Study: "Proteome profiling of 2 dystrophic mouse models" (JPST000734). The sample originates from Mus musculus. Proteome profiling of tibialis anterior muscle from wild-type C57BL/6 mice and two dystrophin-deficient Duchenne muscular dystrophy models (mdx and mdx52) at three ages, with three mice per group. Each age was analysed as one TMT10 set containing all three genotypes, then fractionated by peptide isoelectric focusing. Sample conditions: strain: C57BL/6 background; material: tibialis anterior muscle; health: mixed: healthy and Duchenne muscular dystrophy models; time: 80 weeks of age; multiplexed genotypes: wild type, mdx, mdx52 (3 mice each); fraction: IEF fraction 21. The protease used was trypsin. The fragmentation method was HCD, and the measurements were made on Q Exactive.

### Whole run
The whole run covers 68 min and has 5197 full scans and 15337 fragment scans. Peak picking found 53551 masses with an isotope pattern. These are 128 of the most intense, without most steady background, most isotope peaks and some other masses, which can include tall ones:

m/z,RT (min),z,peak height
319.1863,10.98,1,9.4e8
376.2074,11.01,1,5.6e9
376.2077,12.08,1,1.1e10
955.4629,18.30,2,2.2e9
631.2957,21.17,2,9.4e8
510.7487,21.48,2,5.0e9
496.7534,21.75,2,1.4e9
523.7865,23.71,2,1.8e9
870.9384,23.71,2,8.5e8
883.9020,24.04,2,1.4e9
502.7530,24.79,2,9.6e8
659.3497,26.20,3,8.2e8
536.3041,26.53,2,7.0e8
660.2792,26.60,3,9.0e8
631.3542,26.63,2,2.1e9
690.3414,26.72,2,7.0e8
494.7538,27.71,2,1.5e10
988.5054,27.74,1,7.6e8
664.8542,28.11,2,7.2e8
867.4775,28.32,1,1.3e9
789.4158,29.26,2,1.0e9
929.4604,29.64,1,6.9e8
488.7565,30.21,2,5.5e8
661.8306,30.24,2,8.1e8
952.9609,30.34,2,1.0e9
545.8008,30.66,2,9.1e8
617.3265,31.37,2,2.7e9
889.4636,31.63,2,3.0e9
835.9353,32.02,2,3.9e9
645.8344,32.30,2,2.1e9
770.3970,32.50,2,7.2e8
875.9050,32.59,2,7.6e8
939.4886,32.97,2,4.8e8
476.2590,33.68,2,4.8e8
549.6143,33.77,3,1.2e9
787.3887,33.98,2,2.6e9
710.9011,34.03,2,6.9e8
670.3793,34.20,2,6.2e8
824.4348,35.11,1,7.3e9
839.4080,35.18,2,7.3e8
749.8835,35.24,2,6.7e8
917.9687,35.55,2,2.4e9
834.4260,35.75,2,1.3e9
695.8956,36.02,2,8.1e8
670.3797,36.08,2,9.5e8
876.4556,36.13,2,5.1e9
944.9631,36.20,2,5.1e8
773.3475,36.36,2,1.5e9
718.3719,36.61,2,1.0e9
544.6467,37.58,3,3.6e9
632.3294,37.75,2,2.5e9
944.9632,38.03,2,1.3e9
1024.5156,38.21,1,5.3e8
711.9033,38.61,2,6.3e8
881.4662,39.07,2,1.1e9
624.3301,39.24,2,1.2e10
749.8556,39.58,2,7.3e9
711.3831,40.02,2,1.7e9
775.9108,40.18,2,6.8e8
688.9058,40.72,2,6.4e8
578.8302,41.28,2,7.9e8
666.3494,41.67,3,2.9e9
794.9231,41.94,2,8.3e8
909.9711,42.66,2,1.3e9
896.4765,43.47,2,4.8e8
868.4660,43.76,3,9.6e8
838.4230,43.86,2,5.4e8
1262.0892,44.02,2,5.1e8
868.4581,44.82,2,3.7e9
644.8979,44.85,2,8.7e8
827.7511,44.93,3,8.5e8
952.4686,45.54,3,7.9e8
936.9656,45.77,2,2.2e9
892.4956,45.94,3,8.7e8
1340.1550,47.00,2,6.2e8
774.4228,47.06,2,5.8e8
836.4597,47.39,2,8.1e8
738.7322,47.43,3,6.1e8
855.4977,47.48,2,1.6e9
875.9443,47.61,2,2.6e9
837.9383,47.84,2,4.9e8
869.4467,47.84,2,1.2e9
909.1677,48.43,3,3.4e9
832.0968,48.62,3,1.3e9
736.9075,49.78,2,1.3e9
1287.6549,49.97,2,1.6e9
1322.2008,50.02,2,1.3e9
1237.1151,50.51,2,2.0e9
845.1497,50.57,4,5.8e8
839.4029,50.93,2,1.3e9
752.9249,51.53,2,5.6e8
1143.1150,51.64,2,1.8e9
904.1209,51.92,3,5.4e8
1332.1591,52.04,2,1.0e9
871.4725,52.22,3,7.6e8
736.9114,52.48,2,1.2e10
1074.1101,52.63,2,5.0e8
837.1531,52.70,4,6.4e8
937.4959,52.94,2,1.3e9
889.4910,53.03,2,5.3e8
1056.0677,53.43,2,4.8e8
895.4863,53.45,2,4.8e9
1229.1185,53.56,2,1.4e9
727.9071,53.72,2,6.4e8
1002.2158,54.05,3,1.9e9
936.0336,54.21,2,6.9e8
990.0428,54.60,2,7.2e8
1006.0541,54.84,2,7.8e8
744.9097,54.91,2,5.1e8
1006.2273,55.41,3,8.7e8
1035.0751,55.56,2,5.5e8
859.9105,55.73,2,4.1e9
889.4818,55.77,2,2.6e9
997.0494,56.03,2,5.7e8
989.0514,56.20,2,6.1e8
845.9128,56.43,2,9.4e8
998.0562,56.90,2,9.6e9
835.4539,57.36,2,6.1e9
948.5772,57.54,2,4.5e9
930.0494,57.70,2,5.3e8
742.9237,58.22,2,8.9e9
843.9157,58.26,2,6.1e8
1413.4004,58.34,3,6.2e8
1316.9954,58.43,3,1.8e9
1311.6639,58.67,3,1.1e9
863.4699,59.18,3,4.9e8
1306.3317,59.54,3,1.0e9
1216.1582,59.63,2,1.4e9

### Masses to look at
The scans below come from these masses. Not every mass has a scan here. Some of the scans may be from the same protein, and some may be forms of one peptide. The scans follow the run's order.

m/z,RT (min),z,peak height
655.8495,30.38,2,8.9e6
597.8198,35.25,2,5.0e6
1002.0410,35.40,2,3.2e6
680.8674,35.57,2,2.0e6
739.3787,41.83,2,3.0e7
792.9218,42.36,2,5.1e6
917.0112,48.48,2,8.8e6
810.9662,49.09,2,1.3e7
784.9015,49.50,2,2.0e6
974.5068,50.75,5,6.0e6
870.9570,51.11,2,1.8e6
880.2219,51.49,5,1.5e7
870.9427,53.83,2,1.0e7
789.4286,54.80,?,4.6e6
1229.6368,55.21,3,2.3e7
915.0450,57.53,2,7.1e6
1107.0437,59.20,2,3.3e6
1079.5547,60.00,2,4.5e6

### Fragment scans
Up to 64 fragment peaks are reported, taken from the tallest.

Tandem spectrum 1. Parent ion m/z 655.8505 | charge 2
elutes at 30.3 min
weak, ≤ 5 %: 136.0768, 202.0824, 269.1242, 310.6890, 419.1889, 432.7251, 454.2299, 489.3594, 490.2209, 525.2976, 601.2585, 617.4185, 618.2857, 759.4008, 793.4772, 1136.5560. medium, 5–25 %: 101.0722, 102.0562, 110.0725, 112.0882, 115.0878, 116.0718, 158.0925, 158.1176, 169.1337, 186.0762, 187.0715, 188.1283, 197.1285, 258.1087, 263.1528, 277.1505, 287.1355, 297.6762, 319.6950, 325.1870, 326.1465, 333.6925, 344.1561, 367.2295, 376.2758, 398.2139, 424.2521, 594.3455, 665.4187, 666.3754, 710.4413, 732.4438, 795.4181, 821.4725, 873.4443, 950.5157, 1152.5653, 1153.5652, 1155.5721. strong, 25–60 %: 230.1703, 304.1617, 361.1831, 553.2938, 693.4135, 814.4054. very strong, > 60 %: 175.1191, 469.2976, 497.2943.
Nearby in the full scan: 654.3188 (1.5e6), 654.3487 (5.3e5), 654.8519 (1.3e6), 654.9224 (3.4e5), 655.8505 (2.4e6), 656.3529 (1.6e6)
Interpretation: (tmt)-N(-nh3)GLPVQEGER
Reliability: 70%
Other candidates: none found
Labelled peaks: 101.0722 Q immonium, 102.0562 E immonium, 112.0882 R-NH3 immonium, 158.0925 y1-NH3, 169.1337 int(PV-CO), 175.1191 y1, 187.0715 int(EG), 197.1285 int(PV), 230.1703 whole tag, 258.1087 int(QE), 287.1355 y2-NH3, 304.1617 y2, 325.1870 int(PVQ), 344.1561 y3-NH3, 361.1831 y3, 454.2299 int(PVQE), 469.2976 a3, 490.2209 y4, 497.2943 b3, 594.3455 b4, 601.2585 y5-NH3, 618.2857 y5, 665.4187 a5, 693.4135 b5, 793.4772 a6, 814.4054 y7, 821.4725 b6, 950.5157 b7

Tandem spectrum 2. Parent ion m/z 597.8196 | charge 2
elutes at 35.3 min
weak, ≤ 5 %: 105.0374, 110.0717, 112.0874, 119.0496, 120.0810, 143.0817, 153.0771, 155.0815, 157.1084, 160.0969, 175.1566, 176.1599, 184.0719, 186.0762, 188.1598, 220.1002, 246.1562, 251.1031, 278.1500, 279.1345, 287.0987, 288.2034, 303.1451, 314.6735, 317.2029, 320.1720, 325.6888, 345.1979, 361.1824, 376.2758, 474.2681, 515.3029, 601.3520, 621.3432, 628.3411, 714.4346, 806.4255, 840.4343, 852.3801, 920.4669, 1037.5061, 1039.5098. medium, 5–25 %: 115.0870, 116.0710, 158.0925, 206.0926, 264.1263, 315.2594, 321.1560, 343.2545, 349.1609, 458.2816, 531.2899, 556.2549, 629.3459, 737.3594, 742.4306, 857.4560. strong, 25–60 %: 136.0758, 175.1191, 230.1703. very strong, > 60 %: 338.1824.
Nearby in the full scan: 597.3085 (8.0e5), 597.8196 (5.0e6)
Interpretation: (tmt)-IDGNLDYR
Reliability: 99%
Other candidates: none found
Labelled peaks: 112.0874 R-NH3 immonium, 136.0758 Y immonium, 157.1084 y1-H2O, 158.0925 y1-NH3, 175.1191 y1, 230.1703 whole tag, 287.0987 int(DGN), 315.2594 a1, 320.1720 y2-H2O, 321.1560 y2-NH3, 338.1824 y2, 343.2545 b1, 458.2816 b2, 515.3029 b3, 601.3520 a4, 629.3459 b4, 714.4346 a5, 737.3594 y6, 742.4306 b5, 840.4343 b6-NH3, 852.3801 y7, 857.4560 b6

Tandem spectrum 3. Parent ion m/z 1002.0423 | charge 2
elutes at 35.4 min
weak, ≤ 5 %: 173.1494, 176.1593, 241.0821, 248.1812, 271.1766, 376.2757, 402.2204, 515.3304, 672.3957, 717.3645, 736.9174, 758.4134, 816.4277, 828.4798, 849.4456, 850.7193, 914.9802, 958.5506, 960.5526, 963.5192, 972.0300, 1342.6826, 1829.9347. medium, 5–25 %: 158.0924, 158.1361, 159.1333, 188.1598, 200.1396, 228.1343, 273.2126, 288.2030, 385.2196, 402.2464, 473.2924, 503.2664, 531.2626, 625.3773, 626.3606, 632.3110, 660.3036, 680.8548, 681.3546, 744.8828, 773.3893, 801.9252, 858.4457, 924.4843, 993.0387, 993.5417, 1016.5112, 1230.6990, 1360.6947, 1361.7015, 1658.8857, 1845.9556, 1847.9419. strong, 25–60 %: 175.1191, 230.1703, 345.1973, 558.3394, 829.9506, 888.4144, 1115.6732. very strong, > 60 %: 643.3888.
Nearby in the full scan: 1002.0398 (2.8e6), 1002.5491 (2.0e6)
Interpretation: (tmt)-DGEEIDK(tmt)N(deam)QINIR
Reliability: 99%
Other candidates: none found
Labelled peaks: 158.0924 y1-NH3, 175.1191 y1, 200.1396 int(IN-CO), 228.1343 int(IN), 230.1703 whole tag, 271.1766 y2-NH3, 288.2030 y2, 345.1973 b1, 385.2196 y3-NH3, 402.2204 b2, 402.2464 y3, 473.2924 int(DK(tmt)), 503.2664 a3, 515.3304 y4, 531.2626 b3, 558.3394 y7²⁺, 626.3606 y5-NH3, 632.3110 a4, 643.3888 y5, 660.3036 b4, 672.3957 y9²⁺, 680.8548 b8²⁺, 681.3546 b8²⁺+i, 736.9174 y10²⁺, 744.8828 b9²⁺, 758.4134 y6, 773.3893 b5, 829.9506 y12²⁺, 849.4456 b11-H2O²⁺, 858.4457 b11²⁺, 888.4144 b6, 914.9802 b12²⁺, 993.0387 prec-H2O²⁺, 993.5417 prec-H2O²⁺+i, 1115.6732 y7, 1230.6990 y8, 1342.6826 b8-H2O, 1360.6947 b8, 1361.7015 b8+i, 1658.8857 y12

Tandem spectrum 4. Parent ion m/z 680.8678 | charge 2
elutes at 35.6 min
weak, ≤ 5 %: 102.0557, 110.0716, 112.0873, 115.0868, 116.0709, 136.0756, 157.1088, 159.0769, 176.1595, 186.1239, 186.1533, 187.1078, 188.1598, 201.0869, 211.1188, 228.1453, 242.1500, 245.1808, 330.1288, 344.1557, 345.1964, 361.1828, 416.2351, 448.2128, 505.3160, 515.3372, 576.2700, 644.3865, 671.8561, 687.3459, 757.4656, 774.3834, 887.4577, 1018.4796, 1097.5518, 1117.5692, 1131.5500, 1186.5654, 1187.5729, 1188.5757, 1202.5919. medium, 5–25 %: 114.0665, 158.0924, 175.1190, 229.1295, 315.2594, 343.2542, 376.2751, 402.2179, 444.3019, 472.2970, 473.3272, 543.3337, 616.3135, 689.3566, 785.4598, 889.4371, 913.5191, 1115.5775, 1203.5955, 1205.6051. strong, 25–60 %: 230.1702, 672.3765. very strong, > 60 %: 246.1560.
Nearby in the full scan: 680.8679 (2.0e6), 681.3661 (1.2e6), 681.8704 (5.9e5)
Interpretation: (tmt)-LEAELQSDAR
Reliability: 99%
Other candidates: none found
Labelled peaks: 102.0557 E immonium, 112.0873 R-NH3 immonium, 157.1088 y1-H2O, 158.0924 y1-NH3, 175.1190 y1, 201.0869 int(EA), 228.1453 y2-H2O, 229.1295 y2-NH3, 230.1702 whole tag, 242.1500 int(LQ), 246.1560 y2, 315.2594 a1, 330.1288 int(EAE), 343.2542 b1, 344.1557 y3-NH3, 361.1828 y3, 444.3019 a2, 448.2128 y4, 472.2970 b2, 515.3372 a3, 543.3337 b3, 576.2700 y5, 671.8561 prec-H2O²⁺, 672.3765 b4, 689.3566 y6, 757.4656 a5, 785.4598 b5, 889.4371 y8, 913.5191 b6, 1018.4796 y9, 1115.5775 b8

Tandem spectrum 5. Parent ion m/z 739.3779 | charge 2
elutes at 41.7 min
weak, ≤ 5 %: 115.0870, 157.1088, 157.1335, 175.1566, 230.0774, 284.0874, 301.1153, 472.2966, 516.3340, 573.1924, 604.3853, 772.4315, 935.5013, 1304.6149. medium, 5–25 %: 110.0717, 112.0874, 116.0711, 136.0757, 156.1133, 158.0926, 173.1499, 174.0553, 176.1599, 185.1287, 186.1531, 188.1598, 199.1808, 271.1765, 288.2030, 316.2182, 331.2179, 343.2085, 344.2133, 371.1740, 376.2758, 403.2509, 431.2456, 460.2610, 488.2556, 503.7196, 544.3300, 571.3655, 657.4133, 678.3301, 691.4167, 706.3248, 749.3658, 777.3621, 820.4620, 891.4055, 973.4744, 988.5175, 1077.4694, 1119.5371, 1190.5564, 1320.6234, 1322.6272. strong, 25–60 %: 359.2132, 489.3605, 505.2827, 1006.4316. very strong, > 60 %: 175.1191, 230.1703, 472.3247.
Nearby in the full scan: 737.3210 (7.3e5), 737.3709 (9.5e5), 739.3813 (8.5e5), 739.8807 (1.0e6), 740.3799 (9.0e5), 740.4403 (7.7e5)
Interpretation: (tmt)-EEW(diox)ANDALLR
Reliability: 90%
Other candidates: none found
Labelled peaks: 112.0874 R-NH3 immonium, 157.1088 y1-H2O, 157.1335 int(AL-CO), 158.0926 y1-NH3, 175.1191 y1, 185.1287 int(AL), 230.0774 int(ND), 230.1703 whole tag, 271.1765 y2-NH3, 288.2030 y2, 301.1153 int(AND), 331.2179 a1, 359.2132 b1, 460.2610 a2, 472.3247 y4, 488.2556 b2, 678.3301 a3, 706.3248 b3, 749.3658 a4, 772.4315 y7, 777.3621 b4, 891.4055 b5, 973.4744 y8-NH3, 1006.4316 b6, 1077.4694 b7, 1119.5371 y9, 1190.5564 b8

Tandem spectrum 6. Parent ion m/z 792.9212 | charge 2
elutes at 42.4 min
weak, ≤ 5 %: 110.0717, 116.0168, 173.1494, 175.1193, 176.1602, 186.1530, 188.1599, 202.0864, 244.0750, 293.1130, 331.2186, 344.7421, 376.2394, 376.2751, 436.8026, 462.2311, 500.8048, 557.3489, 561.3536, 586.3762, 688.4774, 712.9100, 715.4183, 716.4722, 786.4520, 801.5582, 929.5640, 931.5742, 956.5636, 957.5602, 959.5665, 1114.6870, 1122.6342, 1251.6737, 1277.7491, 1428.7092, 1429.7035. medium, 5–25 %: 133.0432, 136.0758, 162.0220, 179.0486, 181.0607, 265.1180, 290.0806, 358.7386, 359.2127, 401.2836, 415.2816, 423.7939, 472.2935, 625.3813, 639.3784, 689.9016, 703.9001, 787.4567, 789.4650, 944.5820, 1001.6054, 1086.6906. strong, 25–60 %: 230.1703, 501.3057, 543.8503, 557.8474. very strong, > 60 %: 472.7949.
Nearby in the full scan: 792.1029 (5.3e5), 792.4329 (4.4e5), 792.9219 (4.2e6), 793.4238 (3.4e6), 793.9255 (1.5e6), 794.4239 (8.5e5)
Interpretation: (tmt)-EK(tmt)LDGLYEC(cam)
Reliability: 99%
Other candidates: none found
Labelled peaks: 133.0432 C(cam) immonium, 136.0758 Y immonium, 179.0486 y1, 230.1703 whole tag, 265.1180 int(YE-CO), 290.0806 y2-H2O, 293.1130 int(YE), 331.2186 a1, 359.2127 b1, 472.7949 b4²⁺, 501.3057 b5²⁺, 557.8474 b6²⁺, 586.3762 int(K(tmt)LD), 639.3784 b7²⁺, 688.4774 a2, 703.9001 b8²⁺, 716.4722 b2, 801.5582 a3, 944.5820 b4, 1001.6054 b5, 1086.6906 a6, 1114.6870 b6, 1277.7491 b7

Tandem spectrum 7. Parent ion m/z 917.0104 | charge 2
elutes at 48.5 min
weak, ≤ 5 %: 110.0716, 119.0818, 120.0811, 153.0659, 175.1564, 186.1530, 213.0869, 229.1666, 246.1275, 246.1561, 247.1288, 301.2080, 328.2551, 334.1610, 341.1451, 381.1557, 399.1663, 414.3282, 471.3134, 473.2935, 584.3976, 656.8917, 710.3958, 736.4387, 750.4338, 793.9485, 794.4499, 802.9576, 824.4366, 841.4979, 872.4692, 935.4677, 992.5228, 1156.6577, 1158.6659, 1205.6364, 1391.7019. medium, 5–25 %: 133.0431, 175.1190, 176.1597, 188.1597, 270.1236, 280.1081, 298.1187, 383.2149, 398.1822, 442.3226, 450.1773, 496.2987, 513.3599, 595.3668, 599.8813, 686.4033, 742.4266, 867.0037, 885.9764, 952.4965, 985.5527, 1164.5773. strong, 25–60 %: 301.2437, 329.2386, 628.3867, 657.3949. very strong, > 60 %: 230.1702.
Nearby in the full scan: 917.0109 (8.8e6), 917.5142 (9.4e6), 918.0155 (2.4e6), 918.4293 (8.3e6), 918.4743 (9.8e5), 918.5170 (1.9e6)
Interpretation: (tmt)-VIADNVK(succ)DWSK(tmt)
Reliability: 85%
Other candidates: none found
Labelled peaks: 230.1702 whole tag, 301.2437 a1, 329.2386 b1, 414.3282 a2, 442.3226 b2, 513.3599 b3, 628.3867 b4, 742.4266 b5, 841.4979 b6, 992.5228 y5, 1205.6364 y7, 1391.7019 y9

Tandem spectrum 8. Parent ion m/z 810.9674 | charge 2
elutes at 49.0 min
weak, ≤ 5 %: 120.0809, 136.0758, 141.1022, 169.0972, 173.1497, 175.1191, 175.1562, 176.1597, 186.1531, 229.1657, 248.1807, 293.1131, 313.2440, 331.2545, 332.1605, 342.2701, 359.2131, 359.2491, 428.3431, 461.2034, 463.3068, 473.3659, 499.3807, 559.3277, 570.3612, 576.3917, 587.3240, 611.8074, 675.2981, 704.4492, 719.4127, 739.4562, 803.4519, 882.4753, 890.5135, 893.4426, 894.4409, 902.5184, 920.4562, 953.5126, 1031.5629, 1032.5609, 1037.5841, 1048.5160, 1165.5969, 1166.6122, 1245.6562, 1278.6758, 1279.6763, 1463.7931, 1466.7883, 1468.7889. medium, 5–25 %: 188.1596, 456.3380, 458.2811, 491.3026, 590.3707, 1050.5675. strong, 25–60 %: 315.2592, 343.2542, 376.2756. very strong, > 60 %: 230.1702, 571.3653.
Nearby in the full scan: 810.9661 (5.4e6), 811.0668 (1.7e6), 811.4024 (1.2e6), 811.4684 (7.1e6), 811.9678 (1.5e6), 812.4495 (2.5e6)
Interpretation: (tmt)-ILDPAYQ(deam)VDK(tmt)
Reliability: 99%
Other candidates: none found
Labelled peaks: 136.0758 Y immonium, 141.1022 int(PA-CO), 169.0972 int(PA), 230.1702 whole tag, 293.1131 int(YQ(deam)), 315.2592 a1, 332.1605 int(PAY), 343.2542 b1, 359.2491 y1-NH3, 376.2756 y1, 428.3431 a2, 456.3380 b2, 461.2034 int(PAYQ(deam)), 491.3026 y2, 571.3653 b3, 590.3707 y3, 675.2981 int(PAYQ(deam)VD), 719.4127 y4, 739.4562 b5, 882.4753 y5, 902.5184 b6, 953.5126 y6, 1031.5629 b7, 1032.5609 y7-H2O, 1050.5675 y7, 1165.5969 y8, 1245.6562 b9, 1278.6758 y9, 1279.6763 y9+i

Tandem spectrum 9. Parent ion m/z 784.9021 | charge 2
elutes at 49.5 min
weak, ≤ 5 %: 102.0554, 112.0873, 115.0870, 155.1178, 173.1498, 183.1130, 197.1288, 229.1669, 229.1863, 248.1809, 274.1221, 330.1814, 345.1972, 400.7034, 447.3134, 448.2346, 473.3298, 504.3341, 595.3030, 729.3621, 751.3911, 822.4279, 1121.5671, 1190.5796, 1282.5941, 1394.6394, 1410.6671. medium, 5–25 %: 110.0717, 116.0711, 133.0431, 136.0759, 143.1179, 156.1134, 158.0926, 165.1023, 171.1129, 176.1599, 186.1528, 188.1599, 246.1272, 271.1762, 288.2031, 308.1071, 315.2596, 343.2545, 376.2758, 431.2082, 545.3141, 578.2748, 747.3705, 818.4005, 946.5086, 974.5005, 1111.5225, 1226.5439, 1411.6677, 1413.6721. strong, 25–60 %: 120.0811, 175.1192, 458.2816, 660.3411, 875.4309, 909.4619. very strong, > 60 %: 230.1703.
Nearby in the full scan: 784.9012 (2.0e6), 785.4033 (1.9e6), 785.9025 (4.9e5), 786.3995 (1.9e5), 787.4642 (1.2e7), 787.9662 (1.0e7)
Interpretation: (tmt)-LDSDSAGVFC(cam)IR
Reliability: 99%
Other candidates: none found
Labelled peaks: 112.0873 R-NH3 immonium, 120.0811 F immonium, 133.0431 C(cam) immonium, 158.0926 y1-NH3, 175.1192 y1, 230.1703 whole tag, 246.1272 int(C(cam)I-CO), 271.1762 y2-NH3, 274.1221 int(C(cam)I), 288.2031 y2, 308.1071 int(FC(cam)), 315.2596 a1, 343.2545 b1, 431.2082 y3-NH3, 448.2346 y3, 458.2816 b2, 545.3141 b3, 578.2748 y4-NH3, 595.3030 y4, 660.3411 b4, 729.3621 b5-H2O, 747.3705 b5, 751.3911 y6, 822.4279 y7, 875.4309 b7, 909.4619 y8, 946.5086 a8, 974.5005 b8, 1111.5225 y10, 1121.5671 b9, 1226.5439 y11

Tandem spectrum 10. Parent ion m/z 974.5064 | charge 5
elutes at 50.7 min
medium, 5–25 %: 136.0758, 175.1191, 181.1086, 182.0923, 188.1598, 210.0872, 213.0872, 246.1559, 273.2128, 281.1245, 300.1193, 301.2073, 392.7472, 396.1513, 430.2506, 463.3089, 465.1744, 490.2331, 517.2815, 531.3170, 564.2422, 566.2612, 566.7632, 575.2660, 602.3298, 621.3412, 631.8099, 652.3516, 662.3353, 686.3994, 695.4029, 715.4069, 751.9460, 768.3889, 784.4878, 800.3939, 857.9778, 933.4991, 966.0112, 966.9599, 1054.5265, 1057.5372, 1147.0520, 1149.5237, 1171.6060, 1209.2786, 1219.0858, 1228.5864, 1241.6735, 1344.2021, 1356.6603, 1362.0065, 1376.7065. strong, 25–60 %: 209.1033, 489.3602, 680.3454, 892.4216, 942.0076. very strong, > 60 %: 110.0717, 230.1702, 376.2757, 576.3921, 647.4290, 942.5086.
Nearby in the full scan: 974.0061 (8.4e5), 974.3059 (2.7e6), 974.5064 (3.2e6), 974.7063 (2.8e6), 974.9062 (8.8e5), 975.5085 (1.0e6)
Interpretation: (tmt)-AESYPDSSTLVIDVAERDDSGVYNINLK(tmt)N(deam)EAGEAHASIK(tmt) with an M+2 precursor
Reliability: 50%
Other candidates: (tmt)-AESYPDSSTLVIDVAERDDSGVYNIN(deam)LK(tmt)NEAGEAHASIK(tmt) with an M+2 precursor 15%; (tmt)-AESYPDSSTLVIDVAERDDSGVYN(deam)INLK(tmt)NEAGEAHASIK(tmt) with an M+2 precursor 15%; (tmt)-AESYPDSSTLVIDVAERDDSGVYNINLK(tmt)NEAGEAHASIK(tmt) with an M+3 precursor 10%
Deamidation and a 13C precursor both add about 1 Da.
Labelled peaks (best match): 110.0717 H immonium, 136.0758 Y immonium, 181.1086 int(AH-CO), 209.1033 int(AH), 213.0872 int(PD), 230.1702 whole tag, 273.2128 a1, 300.1193 int(PDS), 301.2073 b1, 376.2757 y1, 392.7472 y5²⁺, 430.2506 b2, 489.3602 y2, 517.2815 b3, 576.3921 y3, 621.3412 y10²⁺, 647.4290 y4, 652.3516 a4, 662.3353 b4-H2O, 680.3454 b4, 784.4878 y5, 892.4216 b6, 1147.0520 b19²⁺, 1149.5237 b9-H2O, 1209.2786 b29³⁺, 1219.0858 b21²⁺, 1241.6735 y10

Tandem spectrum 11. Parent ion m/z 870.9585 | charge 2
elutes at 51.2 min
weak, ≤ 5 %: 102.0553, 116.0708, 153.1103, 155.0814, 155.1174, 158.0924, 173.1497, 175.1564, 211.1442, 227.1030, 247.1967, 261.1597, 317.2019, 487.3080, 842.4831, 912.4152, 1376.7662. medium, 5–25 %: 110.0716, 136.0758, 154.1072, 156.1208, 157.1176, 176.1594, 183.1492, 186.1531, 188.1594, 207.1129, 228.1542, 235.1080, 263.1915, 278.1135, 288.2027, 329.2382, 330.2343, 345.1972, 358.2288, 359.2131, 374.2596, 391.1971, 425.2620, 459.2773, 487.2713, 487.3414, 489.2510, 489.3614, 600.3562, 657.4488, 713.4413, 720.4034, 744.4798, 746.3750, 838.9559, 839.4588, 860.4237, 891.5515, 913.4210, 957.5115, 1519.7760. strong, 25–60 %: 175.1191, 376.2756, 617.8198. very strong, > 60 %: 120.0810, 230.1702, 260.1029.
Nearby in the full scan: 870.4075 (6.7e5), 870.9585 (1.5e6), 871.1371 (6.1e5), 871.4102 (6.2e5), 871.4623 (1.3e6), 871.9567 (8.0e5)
Interpretation: (tmt)-QEIIEDLSYM(ox)VR
Reliability: 99%
Other candidates: none found
Labelled peaks: 102.0553 E immonium, 136.0758 Y immonium, 158.0924 y1-NH3, 175.1191 y1, 230.1702 whole tag, 330.2343 a1, 358.2288 b1, 459.2773 a2, 487.2713 b2, 600.3562 b3, 713.4413 b4, 720.4034 y6-CH4SO, 838.9559 prec-CH4SO²⁺, 839.4588 prec-CH4SO²⁺+i, 842.4831 b5, 957.5115 b6

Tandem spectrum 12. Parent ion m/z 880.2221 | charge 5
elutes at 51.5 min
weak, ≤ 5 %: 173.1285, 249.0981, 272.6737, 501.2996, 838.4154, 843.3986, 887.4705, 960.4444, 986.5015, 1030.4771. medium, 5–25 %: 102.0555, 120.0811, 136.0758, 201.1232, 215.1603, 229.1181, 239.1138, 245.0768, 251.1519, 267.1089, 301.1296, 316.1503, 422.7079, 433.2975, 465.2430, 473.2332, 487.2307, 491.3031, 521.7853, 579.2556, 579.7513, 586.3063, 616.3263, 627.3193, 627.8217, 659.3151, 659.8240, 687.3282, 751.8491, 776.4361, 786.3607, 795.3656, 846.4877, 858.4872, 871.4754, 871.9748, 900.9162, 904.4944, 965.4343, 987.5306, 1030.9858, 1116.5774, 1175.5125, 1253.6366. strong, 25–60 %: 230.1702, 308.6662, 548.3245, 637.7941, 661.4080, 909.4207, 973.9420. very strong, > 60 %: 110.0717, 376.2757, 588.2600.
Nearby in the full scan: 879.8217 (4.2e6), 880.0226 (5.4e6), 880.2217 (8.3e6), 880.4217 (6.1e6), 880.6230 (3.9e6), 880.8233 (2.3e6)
Interpretation: (tmt)-RDDNNESDVVESLDEIYHTGTFAQIHEM(ox)QDLGDK(tmt) with an M+2 precursor
Reliability: 85%
Other candidates: (tmt)-RDDNNESDVVESLDEIYHTGTFAQIH(ox)EMQDLGDK(tmt) with an M+2 precursor 10%
The doubt is over which residue is modified.
Labelled peaks (best match): 102.0555 E immonium, 110.0717 H immonium, 120.0811 F immonium, 136.0758 Y immonium, 173.1285 int(SL-CO), 201.1232 int(SL), 229.1181 int(VE), 230.1702 whole tag, 239.1138 int(HT), 245.0768 int(DE), 249.0981 int(HE-H2O), 251.1519 b2²⁺, 267.1089 int(HE), 301.1296 int(YH), 308.6662 b3²⁺, 316.1503 int(VES), 376.2757 y1, 422.7079 b5²⁺, 487.2307 b6²⁺, 491.3031 y2, 501.2996 b2, 548.3245 y3, 579.2556 b8-H2O²⁺, 579.7513 b8-NH3²⁺, 588.2600 b8²⁺, 616.3263 b3, 627.3193 y9-CH4SO²⁺, 627.8217 y9-CH4SO²⁺+i, 637.7941 b9²⁺, 659.3151 y9²⁺, 661.4080 y4, 687.3282 b10²⁺, 751.8491 b11²⁺, 776.4361 y5, 786.3607 b12-H2O²⁺, 795.3656 b12²⁺, 843.3986 b13-NH3²⁺, 887.4705 y6-NH3, 900.9162 b14-NH3²⁺, 904.4944 y6, 909.4207 b14²⁺, 965.4343 b15-NH3²⁺, 973.9420 b15²⁺, 987.5306 y7-CH4SO, 1030.4771 b16²⁺, 1030.9858 b16²⁺+i, 1116.5774 y8-CH4SO, 1175.5125 b8, 1253.6366 y9-CH4SO

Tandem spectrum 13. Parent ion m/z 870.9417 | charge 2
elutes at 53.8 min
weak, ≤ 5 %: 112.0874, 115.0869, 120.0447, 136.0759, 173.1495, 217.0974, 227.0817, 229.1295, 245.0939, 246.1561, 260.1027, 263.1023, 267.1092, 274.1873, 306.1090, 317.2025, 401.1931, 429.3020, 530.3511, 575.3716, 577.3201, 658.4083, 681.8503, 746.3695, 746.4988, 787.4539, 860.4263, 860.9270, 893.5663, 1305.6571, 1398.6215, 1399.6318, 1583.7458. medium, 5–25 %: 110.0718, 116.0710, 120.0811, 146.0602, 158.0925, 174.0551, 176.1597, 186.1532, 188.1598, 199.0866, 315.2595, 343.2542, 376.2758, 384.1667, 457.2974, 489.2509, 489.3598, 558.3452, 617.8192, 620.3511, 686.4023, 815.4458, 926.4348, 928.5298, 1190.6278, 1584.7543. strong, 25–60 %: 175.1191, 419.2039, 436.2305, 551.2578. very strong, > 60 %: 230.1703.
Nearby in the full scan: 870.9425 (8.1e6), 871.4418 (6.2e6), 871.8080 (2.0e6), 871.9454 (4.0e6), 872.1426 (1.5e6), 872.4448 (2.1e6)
Interpretation: (tmt)-LNTQEIFDDW(kyn)AR
Reliability: 90%
Other candidates: none found
Labelled peaks: 112.0874 R-NH3 immonium, 120.0811 F immonium, 158.0925 y1-NH3, 175.1191 y1, 229.1295 y2-NH3, 230.1703 whole tag, 246.1561 y2, 263.1023 int(FD), 306.1090 int(DW(kyn)), 315.2595 a1, 343.2542 b1, 419.2039 y3-NH3, 429.3020 a2, 436.2305 y3, 457.2974 b2, 530.3511 a3, 551.2578 y4, 558.3452 b3, 658.4083 a4, 686.4023 b4, 787.4539 a5, 815.4458 b5, 926.4348 y7, 928.5298 b6, 1190.6278 b8, 1305.6571 b9, 1398.6215 y11, 1399.6318 y11+i

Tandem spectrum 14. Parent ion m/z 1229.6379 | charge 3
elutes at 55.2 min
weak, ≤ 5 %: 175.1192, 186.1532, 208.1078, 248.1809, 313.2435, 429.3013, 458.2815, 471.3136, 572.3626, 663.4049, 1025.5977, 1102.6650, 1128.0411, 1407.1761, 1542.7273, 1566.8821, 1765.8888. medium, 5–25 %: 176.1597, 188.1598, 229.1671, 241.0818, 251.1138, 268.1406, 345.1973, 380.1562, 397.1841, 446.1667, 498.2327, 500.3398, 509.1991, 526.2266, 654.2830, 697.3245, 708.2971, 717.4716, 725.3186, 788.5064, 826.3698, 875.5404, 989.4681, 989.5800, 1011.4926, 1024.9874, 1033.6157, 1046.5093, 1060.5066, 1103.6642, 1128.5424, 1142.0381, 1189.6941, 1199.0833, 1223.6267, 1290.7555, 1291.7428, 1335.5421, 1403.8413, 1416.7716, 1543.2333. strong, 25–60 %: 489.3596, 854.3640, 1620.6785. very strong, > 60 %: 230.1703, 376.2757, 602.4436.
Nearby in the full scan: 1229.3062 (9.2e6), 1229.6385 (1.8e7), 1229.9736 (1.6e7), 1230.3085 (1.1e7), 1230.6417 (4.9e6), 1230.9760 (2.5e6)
Interpretation: (tmt)-EEQAEPDGTEVADK(tmt)AAYLQGLNSADLLK(tmt) with an aluminium ion in place of three protons (+23.958 Da) (unlocalised)
Reliability: 40%
Other candidates: none found
Labelled peaks: 230.1703 whole tag, 376.2757 y1, 489.3596 y2, 500.3398 int(K(tmt)AA), 602.4436 y3, 663.4049 int(K(tmt)AAY), 717.4716 y4, 788.5064 y5, 875.5404 y6, 989.5800 y7, 1102.6650 y8, 1103.6642 y8+i, 1223.6267 prec-H2O³⁺, 1543.2333 b25²⁺

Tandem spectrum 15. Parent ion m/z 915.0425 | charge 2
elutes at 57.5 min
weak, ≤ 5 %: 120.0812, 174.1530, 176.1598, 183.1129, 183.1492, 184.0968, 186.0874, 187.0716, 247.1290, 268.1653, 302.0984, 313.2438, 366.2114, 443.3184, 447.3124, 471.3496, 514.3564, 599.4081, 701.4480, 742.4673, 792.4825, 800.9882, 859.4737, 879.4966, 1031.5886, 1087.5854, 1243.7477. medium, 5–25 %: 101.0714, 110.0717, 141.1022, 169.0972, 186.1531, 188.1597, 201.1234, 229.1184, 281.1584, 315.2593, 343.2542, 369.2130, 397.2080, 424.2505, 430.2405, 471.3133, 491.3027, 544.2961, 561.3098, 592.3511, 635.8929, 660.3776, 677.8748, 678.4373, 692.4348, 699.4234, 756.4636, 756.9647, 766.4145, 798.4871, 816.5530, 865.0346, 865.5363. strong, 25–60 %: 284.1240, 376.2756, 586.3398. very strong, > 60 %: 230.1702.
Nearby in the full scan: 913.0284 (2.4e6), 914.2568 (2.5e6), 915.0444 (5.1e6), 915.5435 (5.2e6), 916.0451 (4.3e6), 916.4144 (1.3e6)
Interpretation: (tmt)-LQDLVDK(succ)LQAK(tmt)
Reliability: 70%
Other candidates: none found
Labelled peaks: 101.0714 Q immonium, 230.1702 whole tag, 315.2593 a1, 343.2542 b1, 376.2756 y1, 443.3184 a2, 447.3124 y2, 471.3133 b2, 586.3398 b3, 699.4234 b4, 798.4871 b5, 1031.5886 y6, 1243.7477 y8

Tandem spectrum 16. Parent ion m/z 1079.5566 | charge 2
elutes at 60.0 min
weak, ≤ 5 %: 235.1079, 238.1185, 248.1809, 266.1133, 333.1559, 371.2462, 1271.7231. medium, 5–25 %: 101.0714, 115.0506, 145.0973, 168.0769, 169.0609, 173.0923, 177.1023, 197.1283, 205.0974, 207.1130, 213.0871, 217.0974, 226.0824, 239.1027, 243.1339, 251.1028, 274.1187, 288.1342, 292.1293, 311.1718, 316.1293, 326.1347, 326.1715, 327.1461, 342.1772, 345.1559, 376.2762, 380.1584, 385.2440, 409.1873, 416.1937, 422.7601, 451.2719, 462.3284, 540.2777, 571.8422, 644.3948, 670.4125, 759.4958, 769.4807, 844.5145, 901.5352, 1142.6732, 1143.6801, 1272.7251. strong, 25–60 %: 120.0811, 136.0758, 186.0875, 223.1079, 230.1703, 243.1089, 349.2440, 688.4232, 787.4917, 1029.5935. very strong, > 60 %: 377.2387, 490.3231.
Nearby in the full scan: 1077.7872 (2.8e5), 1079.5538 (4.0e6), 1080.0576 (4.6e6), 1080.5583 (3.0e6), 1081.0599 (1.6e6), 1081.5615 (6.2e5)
Interpretation: (tmt)-FLPTVGGQLETAGQGFSYG
Reliability: 99%
Other candidates: none found
Labelled peaks: 101.0714 Q immonium, 115.0506 int(GG), 120.0811 F immonium, 136.0758 Y immonium, 145.0973 int(TA-CO), 173.0923 int(TA), 177.1023 int(GF-CO), 186.0875 int(GQ), 205.0974 int(GF), 207.1130 int(FS-CO), 217.0974 int(FS-H2O), 223.1079 int(SY-CO), 230.1703 whole tag, 235.1079 int(FS), 239.1027 y2, 243.1089 int(GGQ), 243.1339 int(LE), 251.1028 int(SY), 274.1187 int(GFS-H2O), 292.1293 int(GFS), 326.1347 y3, 333.1559 int(QGF), 342.1772 int(VGGQ), 349.2440 a1, 377.2387 b1, 462.3284 a2, 490.3231 b2, 540.2777 int(PTVGGQ), 670.4125 b4-H2O, 688.4232 b4, 759.4958 a5, 769.4807 b5-H2O, 787.4917 b5, 844.5145 b6, 901.5352 b7, 1029.5935 b8, 1142.6732 b9, 1143.6801 b9+i, 1271.7231 b10, 1272.7251 b10+i

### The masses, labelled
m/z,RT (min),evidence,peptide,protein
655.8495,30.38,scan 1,(tmt)-N(-nh3)GLPVQEGER (uncertain),"Mybpc1, if the peptide is right"
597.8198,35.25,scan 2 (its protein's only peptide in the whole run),(tmt)-IDGNLDYR,Ctr9 (rests on one peptide)
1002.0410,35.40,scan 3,(tmt)-DGEEIDK(tmt)N(deam)QINIR,Mybpc1
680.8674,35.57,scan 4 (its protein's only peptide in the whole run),(tmt)-LEAELQSDAR,Nmi (rests on one peptide)
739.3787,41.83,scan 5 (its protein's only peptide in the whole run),(tmt)-EEW(diox)ANDALLR,Art3 (rests on one peptide)
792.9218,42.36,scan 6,(tmt)-EK(tmt)LDGLYEC(cam),Sdhb
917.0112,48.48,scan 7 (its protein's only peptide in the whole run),(tmt)-VIADNVK(succ)DWSK(tmt),Tpi1 (rests on one peptide)
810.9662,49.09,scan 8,(tmt)-ILDPAYQ(deam)VDK(tmt),Mybpc1
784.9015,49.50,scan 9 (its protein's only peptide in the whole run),(tmt)-LDSDSAGVFC(cam)IR,Polr1f (rests on one peptide)
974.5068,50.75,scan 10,(tmt)-AESYPDSSTLVIDVAERDDSGVYNINLK(tmt)N(deam)EAGEAHASIK(tmt) with an M+2 precursor (uncertain),Mybpc1
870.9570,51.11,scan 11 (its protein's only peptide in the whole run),(tmt)-QEIIEDLSYM(ox)VR,Ago1 (rests on one peptide)
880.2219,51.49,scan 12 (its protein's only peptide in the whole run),(tmt)-RDDNNESDVVESLDEIYHTGTFAQIHEM(ox)QDLGDK(tmt) with an M+2 precursor (site uncertain),Lonp1 (rests on one peptide)
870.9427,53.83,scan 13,(tmt)-LNTQEIFDDW(kyn)AR,Dync1h1
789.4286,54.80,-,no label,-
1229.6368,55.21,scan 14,(tmt)-EEQAEPDGTEVADK(tmt)AAYLQGLNSADLLK(tmt) with an aluminium ion in place of three protons (+23.958 Da); the site is not settled (only a guess),"Myh2, if the peptide is right"
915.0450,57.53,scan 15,(tmt)-LQDLVDK(succ)LQAK(tmt) (uncertain),"Myh2 (or a close relative), if the peptide is right"
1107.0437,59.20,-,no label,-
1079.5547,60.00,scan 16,(tmt)-FLPTVGGQLETAGQGFSYG,Myoz1

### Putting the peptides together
- Scans 3, 8 and 10: 3 peptides of Myosin-binding protein C, slow-type (Mybpc1, Q6P6L5). These scans cover residues 258-267, 576-614 and 859-871 of its 1124 residues. Scan 1 may belong here too.